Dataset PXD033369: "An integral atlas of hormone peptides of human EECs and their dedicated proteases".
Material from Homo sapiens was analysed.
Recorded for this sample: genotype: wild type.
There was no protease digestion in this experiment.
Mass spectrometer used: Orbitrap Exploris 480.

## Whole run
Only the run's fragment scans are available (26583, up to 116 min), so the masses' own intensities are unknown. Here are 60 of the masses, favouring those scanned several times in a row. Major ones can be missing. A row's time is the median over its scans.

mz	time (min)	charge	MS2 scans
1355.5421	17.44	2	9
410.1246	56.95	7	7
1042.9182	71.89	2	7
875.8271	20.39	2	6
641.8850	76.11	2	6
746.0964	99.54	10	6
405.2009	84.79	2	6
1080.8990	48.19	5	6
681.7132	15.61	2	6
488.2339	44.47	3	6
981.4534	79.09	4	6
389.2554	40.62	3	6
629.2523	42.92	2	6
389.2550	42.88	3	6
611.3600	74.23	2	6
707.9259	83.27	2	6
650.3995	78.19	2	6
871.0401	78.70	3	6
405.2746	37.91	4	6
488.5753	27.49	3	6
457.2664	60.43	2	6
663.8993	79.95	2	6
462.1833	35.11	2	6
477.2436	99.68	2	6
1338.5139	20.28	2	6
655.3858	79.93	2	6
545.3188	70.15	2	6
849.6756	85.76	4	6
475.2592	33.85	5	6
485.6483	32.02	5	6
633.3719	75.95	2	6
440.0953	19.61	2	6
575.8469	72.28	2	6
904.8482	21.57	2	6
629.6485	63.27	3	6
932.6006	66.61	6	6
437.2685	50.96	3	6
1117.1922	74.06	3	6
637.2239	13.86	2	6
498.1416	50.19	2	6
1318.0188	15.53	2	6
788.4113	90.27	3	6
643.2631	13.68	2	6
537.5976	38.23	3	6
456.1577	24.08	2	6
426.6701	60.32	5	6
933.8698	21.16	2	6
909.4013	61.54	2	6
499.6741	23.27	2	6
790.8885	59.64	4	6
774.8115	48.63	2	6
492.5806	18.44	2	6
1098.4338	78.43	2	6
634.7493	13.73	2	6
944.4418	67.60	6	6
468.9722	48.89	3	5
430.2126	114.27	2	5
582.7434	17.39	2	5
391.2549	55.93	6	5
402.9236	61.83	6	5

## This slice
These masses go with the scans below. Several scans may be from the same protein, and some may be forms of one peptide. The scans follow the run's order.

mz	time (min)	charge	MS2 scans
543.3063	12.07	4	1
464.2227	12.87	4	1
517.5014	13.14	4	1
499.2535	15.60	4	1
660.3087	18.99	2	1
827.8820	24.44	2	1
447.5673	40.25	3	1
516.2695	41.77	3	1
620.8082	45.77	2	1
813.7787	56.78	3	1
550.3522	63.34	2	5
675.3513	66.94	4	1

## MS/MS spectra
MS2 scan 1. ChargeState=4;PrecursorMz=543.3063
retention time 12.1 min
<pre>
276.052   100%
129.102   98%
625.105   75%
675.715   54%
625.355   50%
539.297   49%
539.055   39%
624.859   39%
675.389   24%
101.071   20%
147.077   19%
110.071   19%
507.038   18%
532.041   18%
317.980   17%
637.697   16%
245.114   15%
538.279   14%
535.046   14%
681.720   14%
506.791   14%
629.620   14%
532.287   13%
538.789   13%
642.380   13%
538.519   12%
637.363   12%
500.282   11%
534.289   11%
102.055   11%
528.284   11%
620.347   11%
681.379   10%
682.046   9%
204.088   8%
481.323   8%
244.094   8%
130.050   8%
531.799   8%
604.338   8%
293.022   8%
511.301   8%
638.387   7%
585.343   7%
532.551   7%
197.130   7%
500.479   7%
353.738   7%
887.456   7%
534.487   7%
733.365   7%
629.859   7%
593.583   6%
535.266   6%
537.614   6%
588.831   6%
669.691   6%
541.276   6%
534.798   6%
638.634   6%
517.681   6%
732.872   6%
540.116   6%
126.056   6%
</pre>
Peak annotations: 147.077 -> y1, 887.456 -> y8, 732.872 -> y14 2+, 681.379 -> y19 3+, 481.323 -> b4, 353.738 -> b6 2+, 642.380 -> b12 2+, 585.343 -> b16 3+, 604.338 -> b17 3+, 637.363 -> b18 3+, 675.389 -> b19 3+, 130.050 -> y1-NH3, 244.094 -> y2-NH3, 539.055 -> precursor-NH3 4+, 101.071 -> imm(Q), 110.071 -> imm(H), 637.697 -> b18 3+ iso1, 681.720 -> y19 3+ iso1
Sequence: KRPVPKGATYGKPVHHGVNQ, 90%
From: Large ribosomal subunit protein eL15 (RPL15, P61313)

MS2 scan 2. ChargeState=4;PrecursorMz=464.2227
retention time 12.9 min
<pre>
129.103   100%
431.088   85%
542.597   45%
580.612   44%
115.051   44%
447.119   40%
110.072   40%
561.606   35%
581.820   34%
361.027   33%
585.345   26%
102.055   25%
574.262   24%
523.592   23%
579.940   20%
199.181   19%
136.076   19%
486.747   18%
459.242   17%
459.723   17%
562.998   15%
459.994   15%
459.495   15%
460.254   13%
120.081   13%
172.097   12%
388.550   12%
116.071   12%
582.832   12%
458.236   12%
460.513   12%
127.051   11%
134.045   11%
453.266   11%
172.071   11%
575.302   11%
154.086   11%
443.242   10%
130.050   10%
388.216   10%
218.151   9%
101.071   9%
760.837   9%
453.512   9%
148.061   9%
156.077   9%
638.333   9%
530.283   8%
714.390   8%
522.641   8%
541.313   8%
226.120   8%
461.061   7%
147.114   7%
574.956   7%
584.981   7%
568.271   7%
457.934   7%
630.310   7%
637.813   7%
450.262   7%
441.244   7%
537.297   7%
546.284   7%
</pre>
Peak annotations: 147.114 -> y1, 585.345 -> y6, 714.390 -> y7, 458.236 -> y10 2+, 486.747 -> y11 2+, 523.592 -> y16 3+, 542.597 -> y17 3+, 561.606 -> y18 3+, 580.612 -> y19 3+, 115.051 -> b2, 172.071 -> b3, 129.103 -> y1-H2O, 459.723 -> precursor-H2O 4+, 102.055 -> imm(E), 136.076 -> imm(Y)
Sequence: GGGGGGGRYYGGGSEGGRAPK, 99%
From: Heterogeneous nuclear ribonucleoprotein L (HNRNPL, P14866)

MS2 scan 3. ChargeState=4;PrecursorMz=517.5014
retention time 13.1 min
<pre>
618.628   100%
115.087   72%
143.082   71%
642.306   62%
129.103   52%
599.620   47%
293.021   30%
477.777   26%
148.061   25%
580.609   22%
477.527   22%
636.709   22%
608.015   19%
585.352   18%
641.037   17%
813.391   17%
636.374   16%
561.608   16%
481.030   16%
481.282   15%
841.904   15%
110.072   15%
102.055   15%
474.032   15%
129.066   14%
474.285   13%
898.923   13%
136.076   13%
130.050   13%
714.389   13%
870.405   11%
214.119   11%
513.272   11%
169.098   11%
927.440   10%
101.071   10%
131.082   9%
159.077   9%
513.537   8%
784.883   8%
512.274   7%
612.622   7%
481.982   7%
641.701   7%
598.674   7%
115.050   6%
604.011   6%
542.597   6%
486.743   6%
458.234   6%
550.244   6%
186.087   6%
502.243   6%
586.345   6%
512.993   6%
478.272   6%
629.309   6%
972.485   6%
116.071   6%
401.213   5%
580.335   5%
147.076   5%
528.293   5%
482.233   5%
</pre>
Relative to scan 2, this peptide measures about 213.11 Da heavier. Recurring here: that scan's y6, y7, y10 2+, y11 2+, y17 3+, y18 3+ and y19 3+.
Peak annotations: 585.352 -> y6, 714.389 -> y7, 401.213 -> y8 2+, 458.234 -> y10 2+, 972.485 -> y11, 486.743 -> y11 2+, 784.883 -> y16 2+, 813.391 -> y17 2+, 542.597 -> y17 3+, 841.904 -> y18 2+, 561.608 -> y18 3+, 870.405 -> y19 2+, 580.609 -> y19 3+, 898.923 -> y20 2+, 599.620 -> y20 3+, 927.440 -> y21 2+, 618.628 -> y21 3+, 642.306 -> y22 3+, 481.982 -> y22 4+, 143.082 -> b2, 214.119 -> b3, 129.103 -> y1-H2O, 115.087 -> a2, 512.993 -> precursor-H2O 4+, 101.071 -> int(AG-CO), 115.050 -> int(GG), 129.066 -> int(AG), 169.098 -> int(AP), 186.087 -> int(AGG), 102.055 -> imm(E), 136.076 -> imm(Y), 482.233 -> y22 4+ iso1
Sequence: AAAGGGGGGGRYYGGGSEGGRAPK, 99%
From: Heterogeneous nuclear ribonucleoprotein L (HNRNPL, P14866)

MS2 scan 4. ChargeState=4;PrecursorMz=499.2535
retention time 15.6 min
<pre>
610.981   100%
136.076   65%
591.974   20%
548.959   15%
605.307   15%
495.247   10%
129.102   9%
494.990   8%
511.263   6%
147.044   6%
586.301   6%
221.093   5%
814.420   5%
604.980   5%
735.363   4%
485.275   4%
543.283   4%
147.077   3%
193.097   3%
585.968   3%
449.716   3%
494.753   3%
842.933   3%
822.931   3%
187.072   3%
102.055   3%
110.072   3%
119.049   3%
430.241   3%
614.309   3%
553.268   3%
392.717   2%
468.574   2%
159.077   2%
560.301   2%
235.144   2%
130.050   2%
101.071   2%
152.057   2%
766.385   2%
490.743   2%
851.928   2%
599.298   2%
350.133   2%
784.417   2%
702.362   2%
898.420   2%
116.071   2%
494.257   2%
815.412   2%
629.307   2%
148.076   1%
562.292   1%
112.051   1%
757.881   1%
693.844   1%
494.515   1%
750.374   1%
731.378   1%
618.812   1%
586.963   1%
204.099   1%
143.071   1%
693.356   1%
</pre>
Peak annotations: 147.077 -> y1, 204.099 -> y2, 731.378 -> y6, 430.241 -> y7 2+, 494.753 -> y8 2+, 702.362 -> y11 2+, 468.574 -> y11 3+, 766.385 -> y12 2+, 511.263 -> y12 3+, 822.931 -> y13 2+, 548.959 -> y13 3+, 591.974 -> y14 3+, 610.981 -> y15 3+, 221.093 -> b2, 350.133 -> b3, 130.050 -> y1-NH3, 187.072 -> y2-NH3, 693.356 -> y11-H2O 2+, 693.844 -> y11-NH3 2+, 757.881 -> y12-NH3 2+, 814.420 -> y13-NH3 2+, 193.097 -> a2, 494.990 -> precursor-NH3 4+, 101.071 -> imm(Q), 102.055 -> imm(E), 136.076 -> imm(Y)
Sequence: YGELQRMQEKERNKGQ, 99%
From: Promotilin (MLN, P12872)

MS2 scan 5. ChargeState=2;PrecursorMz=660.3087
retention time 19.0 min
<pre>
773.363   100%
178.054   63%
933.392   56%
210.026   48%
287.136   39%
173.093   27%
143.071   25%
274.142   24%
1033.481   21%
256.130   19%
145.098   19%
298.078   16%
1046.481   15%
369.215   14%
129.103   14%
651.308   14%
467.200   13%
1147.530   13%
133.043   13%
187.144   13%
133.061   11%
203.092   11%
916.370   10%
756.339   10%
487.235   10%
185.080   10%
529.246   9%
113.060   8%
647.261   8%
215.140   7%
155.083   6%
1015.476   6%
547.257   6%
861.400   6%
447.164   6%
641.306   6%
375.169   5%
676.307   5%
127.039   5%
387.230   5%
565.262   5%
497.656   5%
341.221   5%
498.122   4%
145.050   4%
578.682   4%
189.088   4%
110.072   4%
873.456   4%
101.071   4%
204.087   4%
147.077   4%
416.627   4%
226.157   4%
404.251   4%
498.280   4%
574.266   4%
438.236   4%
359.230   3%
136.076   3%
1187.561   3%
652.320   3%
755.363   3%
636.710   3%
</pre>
Peak annotations: 133.061 -> y1, 287.136 -> y3, 447.164 -> y4, 676.307 -> y6, 773.363 -> y7, 933.392 -> y8, 467.200 -> y8 2+, 1046.481 -> y9, 1147.530 -> y10, 574.266 -> y10 2+, 173.093 -> b2, 274.142 -> b3, 387.230 -> b4, 547.257 -> b5, 873.456 -> b8, 1033.481 -> b9, 1187.561 -> b11, 756.339 -> y7-NH3, 916.370 -> y8-NH3, 565.262 -> y10-H2O 2+, 155.083 -> b2-H2O, 256.130 -> b3-H2O, 369.215 -> b4-H2O, 529.246 -> b5-H2O, 1015.476 -> b9-H2O, 145.098 -> a2, 359.230 -> a4, 651.308 -> precursor-H2O 2+, 187.144 -> int(TL-CO), 215.140 -> int(TL), 226.157 -> int(PK), 375.169 -> int(TLC[Carbamidomethyl]), 487.235 -> int(C[Carbamidomethyl]PKT), 641.306 -> int(PKTC[Carbamidomethyl]PG), 133.043 -> imm(C(cam))
Sequence: TATLC[Carbamidomethyl]PKTC[Carbamidomethyl]PGN, 99%
From: Mucin-2 (MUC2, Q02817)

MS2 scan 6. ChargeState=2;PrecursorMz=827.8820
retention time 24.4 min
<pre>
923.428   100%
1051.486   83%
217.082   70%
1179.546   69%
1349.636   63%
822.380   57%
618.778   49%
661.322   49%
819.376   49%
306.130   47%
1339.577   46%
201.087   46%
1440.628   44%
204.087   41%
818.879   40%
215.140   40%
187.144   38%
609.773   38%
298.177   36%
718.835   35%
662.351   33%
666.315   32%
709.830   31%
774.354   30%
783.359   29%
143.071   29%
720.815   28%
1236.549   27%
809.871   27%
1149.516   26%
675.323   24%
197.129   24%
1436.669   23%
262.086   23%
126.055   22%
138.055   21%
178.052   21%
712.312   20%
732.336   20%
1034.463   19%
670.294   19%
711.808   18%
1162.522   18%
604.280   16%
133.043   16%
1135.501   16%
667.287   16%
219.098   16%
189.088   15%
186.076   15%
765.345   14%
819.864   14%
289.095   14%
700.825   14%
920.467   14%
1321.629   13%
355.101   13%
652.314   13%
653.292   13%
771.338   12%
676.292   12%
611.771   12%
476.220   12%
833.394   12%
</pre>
Peak annotations: 219.098 -> y2, 306.130 -> y3, 662.351 -> y6, 822.380 -> y7, 923.428 -> y8, 1051.486 -> y9, 1179.546 -> y10, 1339.577 -> y11, 670.294 -> y11 2+, 1440.628 -> y12, 720.815 -> y12 2+, 771.338 -> y13 2+, 215.140 -> b2, 476.220 -> b4, 604.280 -> b5, 732.336 -> b6, 1149.516 -> b9, 1236.549 -> b10, 618.778 -> b10 2+, 1349.636 -> b11, 675.323 -> b11 2+, 1436.669 -> b12, 718.835 -> b12 2+, 783.359 -> b13 2+, 201.087 -> y2-H2O, 1034.463 -> y9-NH3, 1162.522 -> y10-NH3, 711.808 -> y12-H2O 2+, 197.129 -> b2-H2O, 298.177 -> b3-H2O, 609.773 -> b10-H2O 2+, 666.315 -> b11-H2O 2+, 709.830 -> b12-H2O 2+, 774.354 -> b13-H2O 2+, 187.144 -> a2, 818.879 -> precursor-H2O 2+, 819.376 -> precursor-NH3 2+, 189.088 -> int(SE-CO), 217.082 -> int(SE), 262.086 -> int(TC[Carbamidomethyl]), 289.095 -> int(C[Carbamidomethyl]Q), 133.043 -> imm(C(cam)), 712.312 -> y12-H2O 2+ iso1
Sequence: LTTC[Carbamidomethyl]QQTC[Carbamidomethyl]RSLSEA, 99%
From: Mucin-2 (MUC2, Q02817)

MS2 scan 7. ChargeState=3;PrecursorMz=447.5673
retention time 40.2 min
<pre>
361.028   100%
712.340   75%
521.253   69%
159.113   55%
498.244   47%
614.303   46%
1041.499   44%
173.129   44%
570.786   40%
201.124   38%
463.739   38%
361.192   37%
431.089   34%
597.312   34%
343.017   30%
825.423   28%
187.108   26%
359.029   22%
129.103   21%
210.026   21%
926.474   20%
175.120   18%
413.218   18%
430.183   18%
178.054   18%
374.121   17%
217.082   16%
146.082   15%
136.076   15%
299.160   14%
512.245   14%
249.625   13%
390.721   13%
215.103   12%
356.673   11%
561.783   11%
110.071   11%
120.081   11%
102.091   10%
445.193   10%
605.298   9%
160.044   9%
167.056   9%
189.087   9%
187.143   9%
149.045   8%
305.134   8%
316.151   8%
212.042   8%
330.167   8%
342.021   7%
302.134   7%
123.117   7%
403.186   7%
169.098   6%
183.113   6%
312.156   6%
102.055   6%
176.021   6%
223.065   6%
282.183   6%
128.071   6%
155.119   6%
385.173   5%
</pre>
Peak annotations: 175.120 -> y1, 498.244 -> y4, 249.625 -> y4 2+, 597.312 -> y5, 299.160 -> y5 2+, 712.340 -> y6, 356.673 -> y6 2+, 825.423 -> y7, 413.218 -> y7 2+, 926.474 -> y8, 463.739 -> y8 2+, 1041.499 -> y9, 521.253 -> y9 2+, 570.786 -> y10 2+, 614.303 -> y11 2+, 201.124 -> b2, 512.245 -> y9-H2O 2+, 561.783 -> y10-H2O 2+, 605.298 -> y11-H2O 2+, 183.113 -> b2-H2O, 282.183 -> b3-H2O, 173.129 -> a2, 159.113 -> int(SV-CO), 169.098 -> int(SV-H2O), 187.108 -> int(SV), 189.087 -> int(DT-CO), 215.103 -> int(VD), 217.082 -> int(DT), 302.134 -> int(SVD), 312.156 -> int(DTL-H2O), 316.151 -> int(VDT), 330.167 -> int(DTL), 403.186 -> int(SVDT), 445.193 -> int(DTLD), 110.071 -> imm(H)
Sequence: LSVDTLDVHADR, 99%
From: AMP deaminase 2 (AMPD2, Q01433)

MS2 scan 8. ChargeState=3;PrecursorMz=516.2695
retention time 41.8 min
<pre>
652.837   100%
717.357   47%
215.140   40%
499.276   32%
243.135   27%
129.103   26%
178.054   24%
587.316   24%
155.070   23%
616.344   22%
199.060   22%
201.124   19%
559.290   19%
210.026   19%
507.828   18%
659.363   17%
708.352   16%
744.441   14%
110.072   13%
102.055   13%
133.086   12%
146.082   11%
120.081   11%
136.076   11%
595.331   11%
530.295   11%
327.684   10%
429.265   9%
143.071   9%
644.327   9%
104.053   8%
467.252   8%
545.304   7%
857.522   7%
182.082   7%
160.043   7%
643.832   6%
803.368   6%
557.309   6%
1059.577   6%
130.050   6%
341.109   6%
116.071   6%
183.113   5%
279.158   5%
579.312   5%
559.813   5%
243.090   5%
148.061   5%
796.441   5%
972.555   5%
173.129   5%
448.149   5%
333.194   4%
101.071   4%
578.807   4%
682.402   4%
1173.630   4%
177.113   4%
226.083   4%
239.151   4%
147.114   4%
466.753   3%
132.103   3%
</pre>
Peak annotations: 148.061 -> y1, 545.304 -> y4, 616.344 -> y5, 744.441 -> y6, 857.522 -> y7, 429.265 -> y7 2+, 972.555 -> y8, 1059.577 -> y9, 530.295 -> y9 2+, 1173.630 -> y10, 587.316 -> y10 2+, 652.837 -> y11 2+, 717.357 -> y12 2+, 243.135 -> b2, 803.368 -> b7, 130.050 -> y1-H2O, 578.807 -> y10-NH3 2+, 643.832 -> y11-H2O 2+, 644.327 -> y11-NH3 2+, 708.352 -> y12-H2O 2+, 215.140 -> a2, 448.149 -> int(MNSD), 101.071 -> imm(Q), 102.055 -> imm(E), 104.053 -> imm(M), 579.312 -> y10-NH3 2+ iso1
Sequence: LEMNSDLKAQLRE, 98%
From: Small ribosomal subunit protein eS7 (RPS7, P62081)

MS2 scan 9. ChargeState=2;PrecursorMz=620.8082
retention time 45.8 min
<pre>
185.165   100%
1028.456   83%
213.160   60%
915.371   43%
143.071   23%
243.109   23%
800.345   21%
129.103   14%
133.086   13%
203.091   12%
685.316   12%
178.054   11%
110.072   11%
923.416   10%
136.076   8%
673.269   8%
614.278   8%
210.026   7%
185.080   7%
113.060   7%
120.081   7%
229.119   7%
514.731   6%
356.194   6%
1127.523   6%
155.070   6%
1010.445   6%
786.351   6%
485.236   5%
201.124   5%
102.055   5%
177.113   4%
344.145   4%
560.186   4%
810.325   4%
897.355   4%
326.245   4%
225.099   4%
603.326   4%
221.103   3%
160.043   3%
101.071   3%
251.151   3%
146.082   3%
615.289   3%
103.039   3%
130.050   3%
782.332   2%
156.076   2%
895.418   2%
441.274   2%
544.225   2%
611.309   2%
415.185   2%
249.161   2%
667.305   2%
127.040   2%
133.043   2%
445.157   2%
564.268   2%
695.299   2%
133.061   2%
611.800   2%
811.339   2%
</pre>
Peak annotations: 243.109 -> y2, 356.194 -> y3, 485.236 -> y4, 614.278 -> y5, 685.316 -> y6, 800.345 -> y7, 915.371 -> y8, 1028.456 -> y9, 514.731 -> y9 2+, 1127.523 -> y10, 564.268 -> y10 2+, 213.160 -> b2, 326.245 -> b3, 441.274 -> b4, 225.099 -> y2-H2O, 667.305 -> y6-H2O, 782.332 -> y7-H2O, 897.355 -> y8-H2O, 1010.445 -> y9-H2O, 185.165 -> a2, 611.800 -> precursor-H2O 2+, 201.124 -> int(LD-CO), 229.119 -> int(LD), 251.151 -> int(IH), 344.145 -> int(LDD), 415.185 -> int(LDDA), 445.157 -> int(DAEE), 102.055 -> imm(E), 110.072 -> imm(H)
Sequence: LVLDDAEEIHS, 99%
From: Small nuclear ribonucleoprotein E (SNRPE, P62304)

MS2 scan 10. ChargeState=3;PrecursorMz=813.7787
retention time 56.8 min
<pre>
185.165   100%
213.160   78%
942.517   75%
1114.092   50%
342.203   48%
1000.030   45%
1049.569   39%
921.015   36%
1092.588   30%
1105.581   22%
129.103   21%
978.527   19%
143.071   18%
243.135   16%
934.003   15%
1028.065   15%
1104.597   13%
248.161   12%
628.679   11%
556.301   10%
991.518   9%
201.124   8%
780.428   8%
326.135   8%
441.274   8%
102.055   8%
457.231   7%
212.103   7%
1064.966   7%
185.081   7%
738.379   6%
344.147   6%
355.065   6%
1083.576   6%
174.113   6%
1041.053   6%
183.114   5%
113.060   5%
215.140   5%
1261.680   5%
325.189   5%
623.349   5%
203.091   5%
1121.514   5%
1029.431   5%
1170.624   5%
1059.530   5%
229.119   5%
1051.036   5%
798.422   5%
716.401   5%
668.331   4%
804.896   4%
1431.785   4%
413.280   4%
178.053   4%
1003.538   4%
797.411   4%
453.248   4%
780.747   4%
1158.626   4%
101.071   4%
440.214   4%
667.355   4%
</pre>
Peak annotations: 942.517 -> y15 2+, 1000.030 -> y16 2+, 1114.092 -> y18 2+, 1170.624 -> y19 2+, 213.160 -> b2, 441.274 -> b4, 556.301 -> b5, 991.518 -> b16 2+, 1104.597 -> b18 2+, 934.003 -> y15-NH3 2+, 1105.581 -> y18-NH3 2+, 185.165 -> a2, 413.280 -> a4, 201.124 -> int(ID-CO), 215.140 -> int(EL-CO), 229.119 -> int(ID), 243.135 -> int(EL), 342.203 -> int(IID), 344.147 -> int(IDD), 457.231 -> int(IIDD), 101.071 -> imm(Q), 102.055 -> imm(E)
Sequence: VIIDDRHVYTQQEVRELLGR, 90%
From: Polyphosphoinositide phosphatase (FIG4, Q92562)

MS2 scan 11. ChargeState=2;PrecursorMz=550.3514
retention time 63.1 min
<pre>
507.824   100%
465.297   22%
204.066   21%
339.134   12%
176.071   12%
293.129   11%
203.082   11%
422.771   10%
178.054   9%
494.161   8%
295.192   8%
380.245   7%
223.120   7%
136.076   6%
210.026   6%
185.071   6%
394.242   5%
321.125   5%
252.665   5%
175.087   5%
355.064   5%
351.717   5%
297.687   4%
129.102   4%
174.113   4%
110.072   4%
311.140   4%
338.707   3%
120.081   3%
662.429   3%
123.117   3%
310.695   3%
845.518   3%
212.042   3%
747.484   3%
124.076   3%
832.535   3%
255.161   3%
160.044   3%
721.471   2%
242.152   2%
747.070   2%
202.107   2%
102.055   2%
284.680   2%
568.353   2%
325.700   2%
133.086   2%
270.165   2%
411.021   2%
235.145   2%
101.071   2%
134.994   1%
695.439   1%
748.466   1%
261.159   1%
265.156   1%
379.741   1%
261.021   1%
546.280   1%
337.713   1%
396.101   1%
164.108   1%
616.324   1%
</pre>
Peak annotations: no ion series assigned
Sequence: no peptide assigned

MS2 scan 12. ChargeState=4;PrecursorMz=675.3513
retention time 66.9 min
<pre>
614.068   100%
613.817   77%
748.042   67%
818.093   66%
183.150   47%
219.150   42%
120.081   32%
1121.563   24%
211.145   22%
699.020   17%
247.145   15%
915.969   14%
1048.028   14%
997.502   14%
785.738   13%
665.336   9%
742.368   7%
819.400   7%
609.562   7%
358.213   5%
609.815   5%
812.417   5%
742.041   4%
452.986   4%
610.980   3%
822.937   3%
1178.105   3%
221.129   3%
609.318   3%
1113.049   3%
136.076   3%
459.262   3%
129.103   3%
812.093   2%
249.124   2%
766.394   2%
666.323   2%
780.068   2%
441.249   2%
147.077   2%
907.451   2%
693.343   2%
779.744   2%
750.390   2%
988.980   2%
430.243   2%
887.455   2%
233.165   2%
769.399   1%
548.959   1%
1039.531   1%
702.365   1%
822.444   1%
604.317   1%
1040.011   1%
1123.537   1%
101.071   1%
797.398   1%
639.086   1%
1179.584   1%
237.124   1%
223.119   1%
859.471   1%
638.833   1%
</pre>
Against scan 4, the neutral mass is about 704.39 Da heavier. Recurring here: that scan's y1, y7 2+, y11 2+, y12 2+, y13 2+, y13 3+ and y15 3+.
Peak annotations: 147.077 -> y1, 859.471 -> y7, 430.243 -> y7 2+, 702.365 -> y11 2+, 766.394 -> y12 2+, 822.937 -> y13 2+, 548.959 -> y13 3+, 887.455 -> y14 2+, 915.969 -> y15 2+, 610.980 -> y15 3+, 997.502 -> y16 2+, 665.336 -> y16 3+, 1048.028 -> y17 2+, 699.020 -> y17 3+, 1121.563 -> y18 2+, 748.042 -> y18 3+, 1178.105 -> y19 2+, 785.738 -> y19 3+, 818.093 -> y20 3+, 613.817 -> y20 4+, 247.145 -> b2, 907.451 -> y15-NH3 2+, 988.980 -> y16-NH3 2+, 1113.049 -> y18-NH3 2+, 219.150 -> a2, 183.150 -> int(PI-CO), 211.145 -> int(PI), 221.129 -> int(FT-CO), 249.124 -> int(FT), 358.213 -> int(PIF), 459.262 -> int(PIFT), 101.071 -> imm(Q), 120.081 -> imm(F), 136.076 -> imm(Y), 614.068 -> y20 4+ iso1
Sequence: FVPIFTYGELQRMQEKERNKGQ, 99%
From: Promotilin (MLN, P12872)

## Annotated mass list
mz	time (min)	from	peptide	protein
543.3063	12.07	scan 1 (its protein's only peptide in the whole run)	KRPVPKGATYGKPVHHGVNQ	RPL15 (rests on one peptide)
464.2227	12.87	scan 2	GGGGGGGRYYGGGSEGGRAPK	HNRNPL
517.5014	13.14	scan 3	AAAGGGGGGGRYYGGGSEGGRAPK	HNRNPL
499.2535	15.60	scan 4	YGELQRMQEKERNKGQ	MLN
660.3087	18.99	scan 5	TATLC[Carbamidomethyl]PKTC[Carbamidomethyl]PGN	MUC2
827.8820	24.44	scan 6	LTTC[Carbamidomethyl]QQTC[Carbamidomethyl]RSLSEA	MUC2
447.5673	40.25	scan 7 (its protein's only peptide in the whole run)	LSVDTLDVHADR	AMPD2 (rests on one peptide)
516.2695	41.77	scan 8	LEMNSDLKAQLRE	RPS7
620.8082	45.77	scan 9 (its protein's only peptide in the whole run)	LVLDDAEEIHS	SNRPE (rests on one peptide)
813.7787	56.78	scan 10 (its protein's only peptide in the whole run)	VIIDDRHVYTQQEVRELLGR	FIG4 (rests on one peptide)
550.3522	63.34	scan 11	unknown	-
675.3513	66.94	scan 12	FVPIFTYGELQRMQEKERNKGQ	MLN

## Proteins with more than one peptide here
- Scans 2 and 3: 2 peptides of Heterogeneous nuclear ribonucleoprotein L (HNRNPL, P14866). These scans cover residues 36-59 of its 589 residues.
- Scans 4 and 12: 2 peptides of Promotilin (MLN, P12872). These scans cover residues 26-47 of its 115 residues.
- Scans 5 and 6: 2 peptides of Mucin-2 (MUC2, Q02817). These scans cover residues 287-298 and 671-684 of its 5289 residues.